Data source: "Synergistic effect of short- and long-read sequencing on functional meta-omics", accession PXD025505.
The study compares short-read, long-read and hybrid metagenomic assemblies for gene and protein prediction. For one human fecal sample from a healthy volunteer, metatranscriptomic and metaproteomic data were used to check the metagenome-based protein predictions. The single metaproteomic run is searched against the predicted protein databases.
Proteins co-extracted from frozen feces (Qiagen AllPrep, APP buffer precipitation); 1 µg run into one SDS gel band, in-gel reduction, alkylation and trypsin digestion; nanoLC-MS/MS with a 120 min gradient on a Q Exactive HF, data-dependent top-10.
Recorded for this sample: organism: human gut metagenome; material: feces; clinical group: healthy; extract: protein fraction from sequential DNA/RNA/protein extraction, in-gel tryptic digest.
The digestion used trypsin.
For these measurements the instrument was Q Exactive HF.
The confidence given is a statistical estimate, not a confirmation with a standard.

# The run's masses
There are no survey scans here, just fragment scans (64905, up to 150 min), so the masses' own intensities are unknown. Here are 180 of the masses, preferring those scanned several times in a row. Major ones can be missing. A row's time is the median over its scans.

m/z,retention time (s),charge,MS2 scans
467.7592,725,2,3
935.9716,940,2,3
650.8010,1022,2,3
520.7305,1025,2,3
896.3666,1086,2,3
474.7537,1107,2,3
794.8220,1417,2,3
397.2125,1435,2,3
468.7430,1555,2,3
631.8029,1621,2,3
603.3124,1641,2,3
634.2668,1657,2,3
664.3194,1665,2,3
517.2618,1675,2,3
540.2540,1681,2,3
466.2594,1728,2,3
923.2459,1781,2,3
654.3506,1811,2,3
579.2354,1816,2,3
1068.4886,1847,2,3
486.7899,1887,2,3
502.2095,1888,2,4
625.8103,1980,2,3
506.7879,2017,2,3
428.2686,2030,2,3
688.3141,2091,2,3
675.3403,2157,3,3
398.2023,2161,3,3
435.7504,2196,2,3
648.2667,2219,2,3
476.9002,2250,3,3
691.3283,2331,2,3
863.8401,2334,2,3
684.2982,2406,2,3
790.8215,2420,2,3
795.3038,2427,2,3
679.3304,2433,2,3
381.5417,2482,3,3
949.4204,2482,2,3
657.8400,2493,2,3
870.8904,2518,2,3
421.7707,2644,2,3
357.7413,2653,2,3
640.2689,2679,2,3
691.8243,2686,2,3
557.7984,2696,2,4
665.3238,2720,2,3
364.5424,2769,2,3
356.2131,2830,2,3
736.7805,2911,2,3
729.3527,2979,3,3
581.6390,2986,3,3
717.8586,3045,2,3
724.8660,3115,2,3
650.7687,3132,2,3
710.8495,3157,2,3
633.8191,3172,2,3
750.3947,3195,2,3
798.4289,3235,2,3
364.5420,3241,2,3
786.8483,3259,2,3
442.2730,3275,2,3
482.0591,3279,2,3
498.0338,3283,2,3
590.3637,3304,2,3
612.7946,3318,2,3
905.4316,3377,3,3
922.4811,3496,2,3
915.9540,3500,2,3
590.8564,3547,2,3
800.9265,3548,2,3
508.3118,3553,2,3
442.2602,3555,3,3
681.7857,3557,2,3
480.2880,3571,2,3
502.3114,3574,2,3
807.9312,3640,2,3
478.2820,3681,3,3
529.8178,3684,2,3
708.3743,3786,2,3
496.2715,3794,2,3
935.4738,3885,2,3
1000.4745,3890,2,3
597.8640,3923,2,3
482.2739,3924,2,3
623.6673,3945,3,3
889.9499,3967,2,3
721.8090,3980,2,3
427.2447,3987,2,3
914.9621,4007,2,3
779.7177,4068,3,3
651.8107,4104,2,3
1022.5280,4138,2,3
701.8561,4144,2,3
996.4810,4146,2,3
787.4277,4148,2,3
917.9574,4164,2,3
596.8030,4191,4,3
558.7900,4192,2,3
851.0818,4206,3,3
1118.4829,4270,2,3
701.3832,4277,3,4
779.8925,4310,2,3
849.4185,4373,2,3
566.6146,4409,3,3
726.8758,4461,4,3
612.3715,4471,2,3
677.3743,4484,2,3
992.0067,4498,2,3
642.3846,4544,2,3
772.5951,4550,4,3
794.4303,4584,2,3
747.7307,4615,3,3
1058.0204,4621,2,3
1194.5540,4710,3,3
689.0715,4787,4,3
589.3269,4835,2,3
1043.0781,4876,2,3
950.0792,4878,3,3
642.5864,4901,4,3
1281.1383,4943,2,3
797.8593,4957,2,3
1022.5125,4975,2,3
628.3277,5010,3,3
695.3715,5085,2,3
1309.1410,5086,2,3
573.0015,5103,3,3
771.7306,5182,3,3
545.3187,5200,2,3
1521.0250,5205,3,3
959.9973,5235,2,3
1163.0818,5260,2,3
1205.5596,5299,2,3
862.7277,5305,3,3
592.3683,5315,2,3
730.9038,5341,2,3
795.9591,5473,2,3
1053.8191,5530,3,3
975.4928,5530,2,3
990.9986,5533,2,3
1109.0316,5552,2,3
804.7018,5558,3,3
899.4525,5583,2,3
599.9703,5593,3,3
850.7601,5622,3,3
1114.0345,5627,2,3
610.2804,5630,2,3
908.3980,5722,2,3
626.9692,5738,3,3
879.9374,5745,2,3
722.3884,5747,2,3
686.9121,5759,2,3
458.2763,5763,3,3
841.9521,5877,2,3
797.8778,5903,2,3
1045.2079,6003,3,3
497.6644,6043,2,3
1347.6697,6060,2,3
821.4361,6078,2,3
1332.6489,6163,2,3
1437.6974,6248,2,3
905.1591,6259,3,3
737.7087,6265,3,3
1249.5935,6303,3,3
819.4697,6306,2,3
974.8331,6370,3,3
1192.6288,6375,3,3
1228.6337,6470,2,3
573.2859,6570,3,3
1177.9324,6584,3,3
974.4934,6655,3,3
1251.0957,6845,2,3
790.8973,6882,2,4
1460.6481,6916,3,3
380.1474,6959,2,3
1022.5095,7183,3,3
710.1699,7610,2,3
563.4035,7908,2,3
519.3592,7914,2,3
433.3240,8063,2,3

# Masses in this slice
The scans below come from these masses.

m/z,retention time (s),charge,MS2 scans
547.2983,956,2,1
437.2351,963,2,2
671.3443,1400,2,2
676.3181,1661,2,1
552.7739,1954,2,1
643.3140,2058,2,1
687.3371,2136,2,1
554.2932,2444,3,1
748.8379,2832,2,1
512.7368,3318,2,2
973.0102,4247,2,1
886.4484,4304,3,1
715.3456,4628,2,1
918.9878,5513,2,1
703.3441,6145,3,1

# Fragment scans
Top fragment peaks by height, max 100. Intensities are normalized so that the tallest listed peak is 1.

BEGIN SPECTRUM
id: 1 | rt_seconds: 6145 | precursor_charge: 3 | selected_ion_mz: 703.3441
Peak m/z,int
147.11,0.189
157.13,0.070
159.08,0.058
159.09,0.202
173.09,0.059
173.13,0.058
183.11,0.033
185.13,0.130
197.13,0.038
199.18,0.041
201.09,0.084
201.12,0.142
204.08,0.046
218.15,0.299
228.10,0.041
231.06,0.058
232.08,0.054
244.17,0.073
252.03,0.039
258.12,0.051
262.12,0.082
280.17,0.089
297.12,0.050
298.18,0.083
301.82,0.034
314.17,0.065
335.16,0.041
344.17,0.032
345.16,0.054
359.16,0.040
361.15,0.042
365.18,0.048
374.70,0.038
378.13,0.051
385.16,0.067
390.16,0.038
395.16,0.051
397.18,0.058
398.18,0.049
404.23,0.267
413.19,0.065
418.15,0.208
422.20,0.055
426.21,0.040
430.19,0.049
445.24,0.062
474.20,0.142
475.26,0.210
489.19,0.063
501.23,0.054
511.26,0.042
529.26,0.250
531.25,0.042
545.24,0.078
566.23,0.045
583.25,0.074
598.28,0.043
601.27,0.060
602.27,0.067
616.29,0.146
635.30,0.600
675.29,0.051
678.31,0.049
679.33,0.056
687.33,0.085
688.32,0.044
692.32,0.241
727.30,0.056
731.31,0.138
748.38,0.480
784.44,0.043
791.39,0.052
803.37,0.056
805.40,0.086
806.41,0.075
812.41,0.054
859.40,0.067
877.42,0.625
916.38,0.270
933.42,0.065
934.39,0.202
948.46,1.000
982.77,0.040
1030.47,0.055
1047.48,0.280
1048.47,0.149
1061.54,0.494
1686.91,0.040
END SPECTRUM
Best match: DKDAVSAC[+57.0215]SLLAEIC[+57.0215]AWAK
Estimated probability: 99%
Runners-up: none close
Explained peaks: 948.46 [y8], 877.42 [y7], 635.30 [y5], 1061.54 [y9], 748.38 [y6], 218.15 [y2], 1047.48 [b10], 916.38 [b9-H2O], 404.23 [y3], 529.26 [b5], 475.26 [y4], 418.15 [int(C[+57.0215]AW)], 159.09 [immonium W], 934.39 [b9], 147.11 [y1], 616.29 [b6], 201.12 [y2-NH3], 185.13 [int(LA)], 687.33 [b7], 201.09 [int(AE)], 157.13 [int(LA-CO)], 859.40 [y7-H2O], 314.17 [int(LAE)], 489.19 [int(C[+57.0215]AWA)], 173.09 [int(AE-CO)], 159.08 [int(SA)], 232.08 [int(AC[+57.0215])], 258.12 [int(AW)], 430.19 [b4], 204.08 [int(AC[+57.0215]-CO)], 598.28 [b6-H2O], 361.15 [int(C[+57.0215]SL)], 335.16 [b7-H2O^2], 359.16 [b3], 374.70 [y6^2], 344.17 [b7^2]

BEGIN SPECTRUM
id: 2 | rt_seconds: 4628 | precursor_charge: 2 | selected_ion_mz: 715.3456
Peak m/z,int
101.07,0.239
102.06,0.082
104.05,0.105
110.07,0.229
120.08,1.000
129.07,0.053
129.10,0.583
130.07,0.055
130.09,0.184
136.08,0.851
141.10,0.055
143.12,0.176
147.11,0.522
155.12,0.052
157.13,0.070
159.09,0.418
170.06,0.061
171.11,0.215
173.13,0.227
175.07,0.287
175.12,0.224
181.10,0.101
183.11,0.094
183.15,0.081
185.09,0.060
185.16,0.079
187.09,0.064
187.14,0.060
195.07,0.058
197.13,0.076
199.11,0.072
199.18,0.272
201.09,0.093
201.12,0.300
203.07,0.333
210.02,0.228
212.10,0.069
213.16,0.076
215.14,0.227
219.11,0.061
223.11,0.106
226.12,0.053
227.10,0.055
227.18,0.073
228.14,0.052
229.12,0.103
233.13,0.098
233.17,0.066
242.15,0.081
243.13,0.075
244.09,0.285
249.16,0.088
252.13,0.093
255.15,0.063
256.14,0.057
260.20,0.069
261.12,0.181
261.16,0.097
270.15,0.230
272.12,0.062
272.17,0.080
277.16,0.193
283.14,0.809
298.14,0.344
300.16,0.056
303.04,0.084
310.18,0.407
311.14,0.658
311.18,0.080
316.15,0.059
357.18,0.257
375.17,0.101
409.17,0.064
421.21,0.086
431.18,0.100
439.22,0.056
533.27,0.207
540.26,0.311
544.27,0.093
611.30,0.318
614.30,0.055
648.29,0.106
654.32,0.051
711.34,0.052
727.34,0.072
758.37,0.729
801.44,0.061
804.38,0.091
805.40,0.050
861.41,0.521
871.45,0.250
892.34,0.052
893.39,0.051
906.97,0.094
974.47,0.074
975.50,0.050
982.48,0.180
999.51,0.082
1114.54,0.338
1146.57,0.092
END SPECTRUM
Best match: DSLDQIFATEYK
Estimated probability: 99%
Runners-up: none close
Explained peaks: 120.08 [immonium F], 136.08 [immonium Y], 758.37 [y6], 129.10 [y1-H2O], 147.11 [y1], 310.18 [y2], 298.14 [b3-H2O], 1114.54 [y9], 203.07 [b2], 611.30 [y5], 540.26 [y4], 175.07 [a2], 357.18 [int(LDQ)], 871.45 [y7], 101.07 [immonium Q], 130.09 [y1-NH3], 982.48 [y8-NH3], 431.18 [b4], 421.21 [y3-H2O], 102.06 [immonium E], 999.51 [y8], 316.15 [b3], 439.22 [y3], 654.32 [b6-H2O]

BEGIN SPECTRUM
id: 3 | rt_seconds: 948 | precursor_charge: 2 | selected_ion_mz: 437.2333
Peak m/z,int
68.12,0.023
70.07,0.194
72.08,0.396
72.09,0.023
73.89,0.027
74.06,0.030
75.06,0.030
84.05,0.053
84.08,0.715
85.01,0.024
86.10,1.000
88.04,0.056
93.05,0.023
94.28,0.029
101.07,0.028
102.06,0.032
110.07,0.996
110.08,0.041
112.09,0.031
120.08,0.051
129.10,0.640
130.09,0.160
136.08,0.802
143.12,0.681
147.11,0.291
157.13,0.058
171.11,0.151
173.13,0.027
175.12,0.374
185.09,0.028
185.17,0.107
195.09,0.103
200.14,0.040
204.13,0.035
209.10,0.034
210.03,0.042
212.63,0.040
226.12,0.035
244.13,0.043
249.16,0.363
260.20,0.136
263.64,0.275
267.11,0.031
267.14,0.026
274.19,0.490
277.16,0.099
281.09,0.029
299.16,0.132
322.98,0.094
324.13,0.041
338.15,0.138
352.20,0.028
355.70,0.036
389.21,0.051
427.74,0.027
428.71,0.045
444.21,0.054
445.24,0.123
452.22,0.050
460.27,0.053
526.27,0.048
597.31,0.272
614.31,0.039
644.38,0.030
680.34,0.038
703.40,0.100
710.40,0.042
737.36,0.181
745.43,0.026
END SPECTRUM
Best match: YLAHDVR
Estimated probability: 98%
Runners-up: none close
Explained peaks: 86.10 [immonium L/I], 110.07 [immonium H], 136.08 [immonium Y], 274.19 [y2], 72.08 [immonium V], 175.12 [y1], 249.16 [a2], 263.64 [y4^2], 597.31 [y5], 299.16 [y5^2], 277.16 [b2], 88.04 [immonium D], 389.21 [y3], 526.27 [y4], 710.40 [y6], 324.13 [int(AHD)], 355.70 [y6^2], 209.10 [int(AH)], 112.09 [immonium R-NH3]

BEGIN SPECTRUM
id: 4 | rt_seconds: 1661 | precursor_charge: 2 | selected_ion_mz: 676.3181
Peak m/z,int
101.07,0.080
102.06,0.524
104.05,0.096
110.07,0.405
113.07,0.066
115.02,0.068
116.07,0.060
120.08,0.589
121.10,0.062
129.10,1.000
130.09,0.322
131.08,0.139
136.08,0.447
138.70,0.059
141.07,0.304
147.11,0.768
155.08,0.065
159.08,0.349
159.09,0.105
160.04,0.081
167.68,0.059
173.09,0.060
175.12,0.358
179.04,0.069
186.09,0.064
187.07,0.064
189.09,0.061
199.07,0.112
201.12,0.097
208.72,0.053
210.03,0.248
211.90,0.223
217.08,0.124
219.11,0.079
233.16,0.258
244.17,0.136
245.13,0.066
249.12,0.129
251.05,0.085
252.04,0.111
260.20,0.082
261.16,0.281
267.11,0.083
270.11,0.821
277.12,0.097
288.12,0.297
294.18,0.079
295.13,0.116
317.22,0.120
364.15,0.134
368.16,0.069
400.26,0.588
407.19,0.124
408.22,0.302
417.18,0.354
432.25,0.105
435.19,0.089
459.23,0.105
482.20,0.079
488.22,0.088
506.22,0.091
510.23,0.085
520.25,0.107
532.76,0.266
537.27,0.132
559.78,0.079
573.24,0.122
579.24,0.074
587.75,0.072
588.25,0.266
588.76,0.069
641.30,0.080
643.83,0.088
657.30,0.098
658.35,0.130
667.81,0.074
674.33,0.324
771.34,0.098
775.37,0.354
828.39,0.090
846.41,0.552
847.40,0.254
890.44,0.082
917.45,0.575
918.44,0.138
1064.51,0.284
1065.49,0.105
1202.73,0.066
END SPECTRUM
Best match: ASEFAATHENFK
Estimated probability: 99%
Runners-up: none close
Explained peaks: 129.10 [y1-H2O], 270.11 [b3-H2O], 147.11 [y1], 120.08 [immonium F], 917.45 [y8], 846.41 [y7], 102.06 [immonium E], 110.07 [immonium H], 775.37 [y6], 417.18 [b4-H2O], 159.08 [b2], 674.33 [y5], 130.09 [y1-NH3], 141.07 [b2-H2O], 408.22 [y3], 288.12 [b3], 1064.51 [y9], 532.76 [y9^2], 131.08 [a2], 364.15 [int(SEF)], 537.27 [y4], 249.12 [int(EF-CO)], 217.08 [int(SE)], 407.19 [a4], 199.07 [int(SE-H2O)], 520.25 [y4-NH3], 459.23 [y8^2], 657.30 [y5-NH3], 277.12 [int(EF)], 506.22 [b5], 828.39 [y7-H2O], 435.19 [b4], 488.22 [b5-H2O], 267.11 [int(HE)], 294.18 [y2], 219.11 [int(FA)], 482.20 [int(THEN)], 667.81 [precursor-NH3^2], 588.76 [y10-NH3^2], 155.08 [int(AT-H2O)], 189.09 [int(SE-CO)], 173.09 [int(AT)]

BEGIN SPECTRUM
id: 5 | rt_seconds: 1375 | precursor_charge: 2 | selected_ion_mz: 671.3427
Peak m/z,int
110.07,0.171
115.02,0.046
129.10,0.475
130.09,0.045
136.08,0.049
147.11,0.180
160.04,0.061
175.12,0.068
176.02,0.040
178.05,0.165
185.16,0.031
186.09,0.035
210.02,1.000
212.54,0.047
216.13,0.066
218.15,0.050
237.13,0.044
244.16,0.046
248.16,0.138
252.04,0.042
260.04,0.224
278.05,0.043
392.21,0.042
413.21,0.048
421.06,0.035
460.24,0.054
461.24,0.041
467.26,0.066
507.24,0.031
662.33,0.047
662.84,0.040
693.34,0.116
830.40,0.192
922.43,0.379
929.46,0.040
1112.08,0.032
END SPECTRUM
Best match: GGANLVHSVDSSAK
Estimated probability: 99%
Runners-up: none close
Explained peaks: 129.10 [y1-H2O], 830.40 [y8], 147.11 [y1], 110.07 [immonium H], 693.34 [y7], 218.15 [y2], 413.21 [b5], 662.33 [precursor-H2O^2], 130.09 [y1-NH3], 392.21 [y4], 929.46 [y9], 186.09 [b3], 507.24 [y5]

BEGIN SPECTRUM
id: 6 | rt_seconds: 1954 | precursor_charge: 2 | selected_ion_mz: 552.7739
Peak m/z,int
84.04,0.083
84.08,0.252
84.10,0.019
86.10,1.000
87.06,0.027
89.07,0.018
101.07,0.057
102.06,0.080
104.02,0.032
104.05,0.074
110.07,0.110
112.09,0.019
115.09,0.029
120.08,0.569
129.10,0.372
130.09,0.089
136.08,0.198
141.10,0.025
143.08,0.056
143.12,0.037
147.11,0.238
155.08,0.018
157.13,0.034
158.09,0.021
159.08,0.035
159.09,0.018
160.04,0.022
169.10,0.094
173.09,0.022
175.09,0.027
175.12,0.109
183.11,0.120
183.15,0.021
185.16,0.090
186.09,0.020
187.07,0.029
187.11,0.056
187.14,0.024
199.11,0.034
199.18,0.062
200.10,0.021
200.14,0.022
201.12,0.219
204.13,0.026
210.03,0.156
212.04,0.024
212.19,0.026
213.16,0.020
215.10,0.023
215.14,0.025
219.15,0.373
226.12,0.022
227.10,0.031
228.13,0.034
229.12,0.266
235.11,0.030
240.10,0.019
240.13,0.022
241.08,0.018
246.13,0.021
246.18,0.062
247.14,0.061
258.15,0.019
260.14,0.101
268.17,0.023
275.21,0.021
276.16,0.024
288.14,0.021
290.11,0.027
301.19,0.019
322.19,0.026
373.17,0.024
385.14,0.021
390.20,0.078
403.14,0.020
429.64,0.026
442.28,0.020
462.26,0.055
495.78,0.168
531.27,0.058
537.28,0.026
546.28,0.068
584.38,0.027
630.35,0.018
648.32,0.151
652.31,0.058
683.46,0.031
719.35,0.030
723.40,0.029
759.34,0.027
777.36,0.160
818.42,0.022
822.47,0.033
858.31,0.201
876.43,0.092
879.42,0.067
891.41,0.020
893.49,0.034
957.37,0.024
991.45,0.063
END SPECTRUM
Best match: LDVEADSEVK
Estimated probability: 99%
Runners-up: none close
Explained peaks: 86.10 [immonium L/I], 129.10 [y1-H2O], 229.12 [b2], 84.08 [immonium K-NH3], 147.11 [y1], 201.12 [a2], 777.36 [y7], 648.32 [y6], 876.43 [y8], 130.09 [y1-NH3], 84.04 [immonium E-H2O], 102.06 [immonium E], 246.18 [y2], 462.26 [y4], 403.14 [int(EADS)]

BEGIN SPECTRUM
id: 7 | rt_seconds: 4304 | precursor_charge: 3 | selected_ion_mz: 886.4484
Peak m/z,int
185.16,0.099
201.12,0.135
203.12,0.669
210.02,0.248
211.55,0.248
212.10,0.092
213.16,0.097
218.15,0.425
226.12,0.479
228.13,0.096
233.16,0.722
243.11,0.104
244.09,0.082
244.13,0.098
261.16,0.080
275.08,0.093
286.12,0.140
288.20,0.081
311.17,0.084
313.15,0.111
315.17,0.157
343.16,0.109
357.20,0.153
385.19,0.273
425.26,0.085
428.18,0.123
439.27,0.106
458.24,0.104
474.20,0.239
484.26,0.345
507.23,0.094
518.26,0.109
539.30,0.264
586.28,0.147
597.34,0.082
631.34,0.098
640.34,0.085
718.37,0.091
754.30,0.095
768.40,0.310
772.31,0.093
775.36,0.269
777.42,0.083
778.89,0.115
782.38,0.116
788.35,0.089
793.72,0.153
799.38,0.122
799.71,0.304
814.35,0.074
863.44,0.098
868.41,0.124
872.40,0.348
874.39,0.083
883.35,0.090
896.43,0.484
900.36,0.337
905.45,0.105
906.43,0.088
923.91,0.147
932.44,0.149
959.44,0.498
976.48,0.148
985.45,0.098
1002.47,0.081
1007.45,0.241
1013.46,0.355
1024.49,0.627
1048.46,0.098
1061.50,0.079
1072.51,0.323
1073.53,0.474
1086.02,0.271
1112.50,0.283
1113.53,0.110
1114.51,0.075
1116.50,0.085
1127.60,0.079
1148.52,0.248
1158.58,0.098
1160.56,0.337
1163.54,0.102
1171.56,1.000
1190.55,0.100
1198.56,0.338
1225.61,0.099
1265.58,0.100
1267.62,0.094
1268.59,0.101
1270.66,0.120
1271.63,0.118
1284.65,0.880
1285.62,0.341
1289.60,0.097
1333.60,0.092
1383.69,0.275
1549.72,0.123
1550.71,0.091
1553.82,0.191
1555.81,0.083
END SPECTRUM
Best match: FIPQSDNETAGLVLFQNNENHLR isolated at M+1
Estimated probability: 98%
Runners-up: none close
Explained peaks: 1171.56 [y9], 1284.65 [y10], 233.16 [a2], 1024.49 [y8], 896.43 [y7], 1198.56 [y21^2], 768.40 [y13-H2O^2], 1383.69 [y11], 1086.02 [y19^2], 539.30 [y4], 1007.45 [y8-NH3], 1553.82 [y13], 976.48 [y17-NH3^2], 586.28 [y9^2], 428.18 [int(PQSD)], 782.38 [y6], 313.15 [int(PQS)], 863.44 [y15^2], 1267.62 [y10-NH3], 425.26 [y3], 777.42 [y13^2], 288.20 [y2], 261.16 [b2]

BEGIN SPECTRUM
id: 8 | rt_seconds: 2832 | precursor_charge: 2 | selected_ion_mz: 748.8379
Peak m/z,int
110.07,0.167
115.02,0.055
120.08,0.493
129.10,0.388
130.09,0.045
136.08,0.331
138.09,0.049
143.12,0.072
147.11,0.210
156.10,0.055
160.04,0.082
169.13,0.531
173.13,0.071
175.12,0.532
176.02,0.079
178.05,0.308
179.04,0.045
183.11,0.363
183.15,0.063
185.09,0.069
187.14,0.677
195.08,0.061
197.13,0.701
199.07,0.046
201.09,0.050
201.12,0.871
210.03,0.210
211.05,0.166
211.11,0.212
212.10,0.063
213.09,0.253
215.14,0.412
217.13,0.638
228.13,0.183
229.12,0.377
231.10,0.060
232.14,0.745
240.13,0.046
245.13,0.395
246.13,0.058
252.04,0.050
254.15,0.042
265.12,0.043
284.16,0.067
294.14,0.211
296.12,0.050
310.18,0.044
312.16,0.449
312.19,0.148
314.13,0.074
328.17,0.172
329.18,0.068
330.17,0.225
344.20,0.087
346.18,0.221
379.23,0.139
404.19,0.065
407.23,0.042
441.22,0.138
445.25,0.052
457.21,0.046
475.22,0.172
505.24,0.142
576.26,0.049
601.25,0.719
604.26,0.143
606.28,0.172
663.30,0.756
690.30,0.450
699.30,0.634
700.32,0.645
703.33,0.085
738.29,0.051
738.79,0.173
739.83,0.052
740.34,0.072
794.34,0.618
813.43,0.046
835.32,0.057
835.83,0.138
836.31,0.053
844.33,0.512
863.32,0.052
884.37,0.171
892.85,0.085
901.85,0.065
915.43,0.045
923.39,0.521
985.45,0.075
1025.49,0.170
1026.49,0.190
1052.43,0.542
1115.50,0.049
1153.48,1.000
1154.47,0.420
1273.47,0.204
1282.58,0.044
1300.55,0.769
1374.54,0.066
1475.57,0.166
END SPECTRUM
Best match: VPFTEEMGTTGDGR
Estimated probability: 99%
Runners-up: none close
Explained peaks: 1153.48 [y11], 1300.55 [y12], 663.30 [y7], 232.14 [y2], 197.13 [b2], 699.30 [y13^2], 794.34 [y8], 1052.43 [y10], 175.12 [y1], 169.13 [a2], 923.39 [y9], 120.08 [immonium F], 690.30 [y13-H2O^2], 346.18 [int(PFT)], 475.22 [int(PFTE)], 606.28 [y6], 328.17 [int(PFT-H2O)], 604.26 [int(PFTEE)], 505.24 [y5], 344.20 [b3], 703.33 [b6], 404.19 [y4], 445.25 [b4], 739.83 [precursor-H2O^2]

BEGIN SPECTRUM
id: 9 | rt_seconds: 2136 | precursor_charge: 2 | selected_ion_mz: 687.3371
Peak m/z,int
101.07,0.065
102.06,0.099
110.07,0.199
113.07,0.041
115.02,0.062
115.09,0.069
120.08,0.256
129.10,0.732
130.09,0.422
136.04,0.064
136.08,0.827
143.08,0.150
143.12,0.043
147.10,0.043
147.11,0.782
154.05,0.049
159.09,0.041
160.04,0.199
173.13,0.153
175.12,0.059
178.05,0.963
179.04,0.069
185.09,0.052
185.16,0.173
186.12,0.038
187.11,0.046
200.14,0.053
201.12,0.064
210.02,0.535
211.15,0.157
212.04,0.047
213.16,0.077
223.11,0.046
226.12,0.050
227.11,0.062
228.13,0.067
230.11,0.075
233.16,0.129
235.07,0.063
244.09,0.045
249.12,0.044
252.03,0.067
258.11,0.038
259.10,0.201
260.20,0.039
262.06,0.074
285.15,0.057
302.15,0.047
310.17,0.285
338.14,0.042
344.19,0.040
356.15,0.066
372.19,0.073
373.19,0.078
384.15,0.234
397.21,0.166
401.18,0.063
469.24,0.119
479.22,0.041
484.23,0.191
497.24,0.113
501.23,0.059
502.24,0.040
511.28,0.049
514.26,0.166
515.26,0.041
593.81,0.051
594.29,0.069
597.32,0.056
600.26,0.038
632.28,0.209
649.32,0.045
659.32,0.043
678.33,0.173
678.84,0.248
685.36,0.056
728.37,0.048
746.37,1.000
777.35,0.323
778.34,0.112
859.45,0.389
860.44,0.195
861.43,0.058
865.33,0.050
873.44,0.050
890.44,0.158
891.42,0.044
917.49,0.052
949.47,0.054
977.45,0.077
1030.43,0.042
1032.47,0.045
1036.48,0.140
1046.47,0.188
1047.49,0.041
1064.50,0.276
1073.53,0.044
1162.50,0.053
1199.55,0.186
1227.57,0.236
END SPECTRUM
Best match: SREQFELSSYK
Estimated probability: 99%
Runners-up: none close
Explained peaks: 136.08 [immonium Y], 147.11 [y1], 129.10 [y1-H2O], 130.09 [y1-NH3], 777.35 [b6], 310.17 [y2], 1064.50 [b9], 120.08 [immonium F], 678.84 [precursor-NH3^2], 1227.57 [b10], 484.23 [y4], 1046.47 [b9-H2O], 678.33 [precursor-H2O^2], 397.21 [y3], 890.44 [b7], 102.06 [immonium E], 373.19 [b3], 977.45 [b8], 356.15 [b3-NH3], 101.07 [immonium Q], 227.11 [b2-NH3], 597.32 [y5], 949.47 [a8], 873.44 [y7], 1047.49 [b9-NH3]

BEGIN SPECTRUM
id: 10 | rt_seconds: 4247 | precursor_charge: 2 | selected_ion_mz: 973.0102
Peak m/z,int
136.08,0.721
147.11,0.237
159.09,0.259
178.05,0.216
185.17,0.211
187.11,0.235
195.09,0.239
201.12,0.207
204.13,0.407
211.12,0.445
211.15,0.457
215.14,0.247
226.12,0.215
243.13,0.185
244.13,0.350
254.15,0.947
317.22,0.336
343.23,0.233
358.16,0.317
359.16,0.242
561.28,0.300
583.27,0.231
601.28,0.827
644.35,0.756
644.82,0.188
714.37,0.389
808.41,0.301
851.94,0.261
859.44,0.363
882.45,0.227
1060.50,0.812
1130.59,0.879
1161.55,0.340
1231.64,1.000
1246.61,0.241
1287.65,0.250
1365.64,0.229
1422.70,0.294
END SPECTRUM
Best match: LEDKDITGTLGQLDEIGK
Estimated probability: 99%
Runners-up: none close
Explained peaks: 1231.64 [y12], 1130.59 [y11], 601.28 [b5], 204.13 [y2], 714.37 [b6], 859.44 [y8], 244.13 [int(DK)], 317.22 [y3], 358.16 [b3], 561.28 [y5], 851.94 [y16^2], 215.14 [a2], 359.16 [int(DKD)], 147.11 [y1], 187.11 [y2-NH3], 583.27 [b5-H2O], 243.13 [b2]

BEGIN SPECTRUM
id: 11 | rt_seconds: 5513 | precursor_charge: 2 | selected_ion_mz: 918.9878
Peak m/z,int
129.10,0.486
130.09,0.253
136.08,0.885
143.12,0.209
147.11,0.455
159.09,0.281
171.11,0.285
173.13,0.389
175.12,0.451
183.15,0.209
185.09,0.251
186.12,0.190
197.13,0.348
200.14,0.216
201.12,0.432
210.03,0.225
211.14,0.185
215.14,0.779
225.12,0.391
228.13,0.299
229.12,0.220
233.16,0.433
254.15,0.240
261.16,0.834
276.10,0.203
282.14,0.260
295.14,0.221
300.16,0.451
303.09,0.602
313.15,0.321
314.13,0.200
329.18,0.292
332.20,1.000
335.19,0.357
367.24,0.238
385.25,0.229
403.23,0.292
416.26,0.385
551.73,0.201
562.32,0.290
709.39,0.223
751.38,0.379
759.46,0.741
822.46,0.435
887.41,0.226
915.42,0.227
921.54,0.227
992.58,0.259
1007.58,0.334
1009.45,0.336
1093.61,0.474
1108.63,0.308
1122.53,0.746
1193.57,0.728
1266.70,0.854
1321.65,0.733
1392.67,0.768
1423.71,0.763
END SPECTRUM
Best match: ELGLN[+0.9840]SETAVLFNITSK
Estimated probability: 50%
Runners-up: ELGLNSETAVLFNITSK isolated at M+1 - 40%
Explained peaks for the first candidate: 215.14 [a2], 129.10 [y1-H2O], 1093.61 [y10], 147.11 [y1], 300.16 [b3], 822.46 [y7], 225.12 [b2-H2O], 335.19 [y3], 329.18 [int(NIT)], 562.32 [y5], 282.14 [b3-H2O], 992.58 [y9], 130.09 [y1-NH3], 921.54 [y8], 709.39 [y6]

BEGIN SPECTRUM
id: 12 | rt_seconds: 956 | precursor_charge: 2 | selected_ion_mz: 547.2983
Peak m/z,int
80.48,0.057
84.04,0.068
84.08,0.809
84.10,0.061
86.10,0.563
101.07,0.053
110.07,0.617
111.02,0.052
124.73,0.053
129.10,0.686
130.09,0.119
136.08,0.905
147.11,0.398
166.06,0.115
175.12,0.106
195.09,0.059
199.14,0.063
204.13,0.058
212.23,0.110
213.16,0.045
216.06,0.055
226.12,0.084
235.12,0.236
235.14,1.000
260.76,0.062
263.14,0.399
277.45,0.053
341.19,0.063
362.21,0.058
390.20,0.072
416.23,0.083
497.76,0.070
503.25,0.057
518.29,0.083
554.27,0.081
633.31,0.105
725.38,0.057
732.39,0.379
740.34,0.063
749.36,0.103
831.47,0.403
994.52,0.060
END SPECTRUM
Best match: VYVVDKNEK
Estimated probability: 99%
Runners-up: none close
Explained peaks: 235.14 [a2], 136.08 [immonium Y], 84.08 [immonium K-NH3], 129.10 [y1-H2O], 831.47 [y7], 263.14 [b2], 147.11 [y1], 732.39 [y6], 130.09 [y1-NH3], 633.31 [y5], 416.23 [y7^2], 518.29 [y4], 390.20 [y3], 497.76 [y8^2], 84.04 [immonium E-H2O], 199.14 [int(VV)], 994.52 [y8], 362.21 [b3]

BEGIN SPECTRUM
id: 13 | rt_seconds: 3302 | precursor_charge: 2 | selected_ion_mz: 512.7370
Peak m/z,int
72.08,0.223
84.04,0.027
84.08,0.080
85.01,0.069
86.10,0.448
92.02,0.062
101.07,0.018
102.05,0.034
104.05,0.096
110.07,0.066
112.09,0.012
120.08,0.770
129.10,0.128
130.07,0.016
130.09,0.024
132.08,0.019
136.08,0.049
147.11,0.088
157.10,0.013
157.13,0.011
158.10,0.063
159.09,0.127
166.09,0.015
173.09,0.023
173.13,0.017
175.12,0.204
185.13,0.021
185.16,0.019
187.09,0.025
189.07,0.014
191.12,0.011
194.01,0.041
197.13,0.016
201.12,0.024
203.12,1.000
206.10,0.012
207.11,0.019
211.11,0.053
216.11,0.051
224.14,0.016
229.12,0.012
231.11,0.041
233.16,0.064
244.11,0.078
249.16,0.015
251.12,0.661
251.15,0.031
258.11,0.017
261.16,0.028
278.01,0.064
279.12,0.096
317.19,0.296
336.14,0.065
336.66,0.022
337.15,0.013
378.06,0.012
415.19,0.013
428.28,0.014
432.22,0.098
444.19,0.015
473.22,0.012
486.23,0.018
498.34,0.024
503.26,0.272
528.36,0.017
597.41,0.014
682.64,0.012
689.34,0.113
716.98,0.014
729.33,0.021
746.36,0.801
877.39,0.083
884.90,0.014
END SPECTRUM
Best match: FMGWADAAR
Estimated probability: 99%
Runners-up: none close
Explained peaks: 746.36 [y7], 120.08 [immonium F], 251.12 [a2], 317.19 [y3], 503.26 [y5], 175.12 [y1], 159.09 [immonium W], 689.34 [y6], 432.22 [y4], 279.12 [b2], 104.05 [immonium M], 877.39 [y8], 244.11 [int(GW)], 336.14 [b3], 216.11 [int(GW-CO)], 336.66 [y6-NH3^2], 729.33 [y7-NH3], 486.23 [y5-NH3], 258.11 [int(ADA)], 189.07 [int(MG)], 415.19 [y4-NH3], 112.09 [immonium R-NH3]

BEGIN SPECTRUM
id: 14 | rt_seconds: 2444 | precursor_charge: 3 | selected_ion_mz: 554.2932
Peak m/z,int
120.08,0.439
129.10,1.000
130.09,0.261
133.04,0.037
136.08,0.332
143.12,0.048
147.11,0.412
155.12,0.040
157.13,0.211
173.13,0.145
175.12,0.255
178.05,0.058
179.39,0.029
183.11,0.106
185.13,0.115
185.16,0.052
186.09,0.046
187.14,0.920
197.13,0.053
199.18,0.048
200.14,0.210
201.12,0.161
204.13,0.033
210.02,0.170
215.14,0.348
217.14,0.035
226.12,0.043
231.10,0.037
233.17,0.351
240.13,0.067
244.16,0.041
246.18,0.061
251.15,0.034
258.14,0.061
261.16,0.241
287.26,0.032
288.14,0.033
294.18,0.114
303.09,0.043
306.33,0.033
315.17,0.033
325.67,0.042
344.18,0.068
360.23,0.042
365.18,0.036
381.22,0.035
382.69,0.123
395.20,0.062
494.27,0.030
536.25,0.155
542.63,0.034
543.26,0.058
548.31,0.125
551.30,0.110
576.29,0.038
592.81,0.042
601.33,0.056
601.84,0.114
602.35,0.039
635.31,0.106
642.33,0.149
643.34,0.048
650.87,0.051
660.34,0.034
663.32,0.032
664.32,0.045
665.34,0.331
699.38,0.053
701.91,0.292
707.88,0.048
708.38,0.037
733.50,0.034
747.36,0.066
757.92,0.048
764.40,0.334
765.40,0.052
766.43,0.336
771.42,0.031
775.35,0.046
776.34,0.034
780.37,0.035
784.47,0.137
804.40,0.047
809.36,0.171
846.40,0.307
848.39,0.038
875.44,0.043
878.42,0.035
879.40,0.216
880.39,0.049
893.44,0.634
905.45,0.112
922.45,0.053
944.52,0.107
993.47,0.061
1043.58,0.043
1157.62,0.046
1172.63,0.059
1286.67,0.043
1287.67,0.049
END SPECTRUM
Best match: KADPMVLTDLDKEGK isolated at M+1
Estimated probability: 85%
Runners-up: none close
Explained peaks: 129.10 [y1-H2O], 147.11 [y1], 130.09 [y1-NH3], 200.14 [b2], 642.33 [b6], 905.45 [y8], 183.11 [b2-NH3], 543.26 [b5], 804.40 [y7], 204.13 [y2], 315.17 [b3]

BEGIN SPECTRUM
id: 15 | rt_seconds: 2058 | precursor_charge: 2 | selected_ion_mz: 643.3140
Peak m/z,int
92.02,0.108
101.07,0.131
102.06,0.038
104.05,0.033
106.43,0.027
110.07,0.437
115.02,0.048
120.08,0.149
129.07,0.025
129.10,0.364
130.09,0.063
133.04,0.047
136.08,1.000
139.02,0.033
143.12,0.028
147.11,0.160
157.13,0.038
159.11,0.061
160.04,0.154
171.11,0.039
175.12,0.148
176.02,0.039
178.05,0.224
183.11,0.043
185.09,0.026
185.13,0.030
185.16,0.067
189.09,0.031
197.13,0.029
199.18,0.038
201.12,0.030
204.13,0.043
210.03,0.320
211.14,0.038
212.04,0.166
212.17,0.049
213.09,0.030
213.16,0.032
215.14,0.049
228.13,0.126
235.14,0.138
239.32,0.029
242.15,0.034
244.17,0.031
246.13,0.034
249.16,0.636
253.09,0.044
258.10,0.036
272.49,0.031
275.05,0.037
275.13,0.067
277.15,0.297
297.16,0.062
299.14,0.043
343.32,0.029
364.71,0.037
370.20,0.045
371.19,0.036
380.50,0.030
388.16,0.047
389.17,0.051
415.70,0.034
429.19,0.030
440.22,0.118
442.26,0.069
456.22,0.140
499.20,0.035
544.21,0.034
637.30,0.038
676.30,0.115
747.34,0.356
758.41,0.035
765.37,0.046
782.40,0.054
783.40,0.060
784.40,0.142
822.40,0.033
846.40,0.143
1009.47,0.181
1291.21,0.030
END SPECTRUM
Best match: YLYVAGYHDGK
Estimated probability: 99%
Runners-up: none close
Explained peaks: 136.08 [immonium Y], 249.16 [a2], 110.07 [immonium H], 129.10 [y1-H2O], 747.34 [y7], 277.15 [b2], 1009.47 [y9], 147.11 [y1], 846.40 [y8], 456.22 [y4], 101.07 [int(AG-CO)], 228.13 [int(VAG)], 440.22 [b3], 676.30 [y6], 130.09 [y1-NH3], 253.09 [int(HD)], 204.13 [y2], 171.11 [int(VA)], 429.19 [int(AGYH)], 143.12 [int(VA-CO)], 129.07 [int(AG)]

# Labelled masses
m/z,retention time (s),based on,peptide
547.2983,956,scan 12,VYVVDKNEK
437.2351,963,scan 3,YLAHDVR
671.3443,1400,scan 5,GGANLVHSVDSSAK
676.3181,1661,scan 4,ASEFAATHENFK
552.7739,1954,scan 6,LDVEADSEVK
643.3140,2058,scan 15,YLYVAGYHDGK
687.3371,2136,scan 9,SREQFELSSYK
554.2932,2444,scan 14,KADPMVLTDLDKEGK isolated at M+1
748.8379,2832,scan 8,VPFTEEMGTTGDGR
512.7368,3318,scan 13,FMGWADAAR
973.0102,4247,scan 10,LEDKDITGTLGQLDEIGK
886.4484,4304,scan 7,FIPQSDNETAGLVLFQNNENHLR isolated at M+1
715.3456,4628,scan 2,DSLDQIFATEYK
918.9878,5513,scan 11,ELGLN[+0.9840]SETAVLFNITSK (uncertain)
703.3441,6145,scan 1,DKDAVSAC[+57.0215]SLLAEIC[+57.0215]AWAK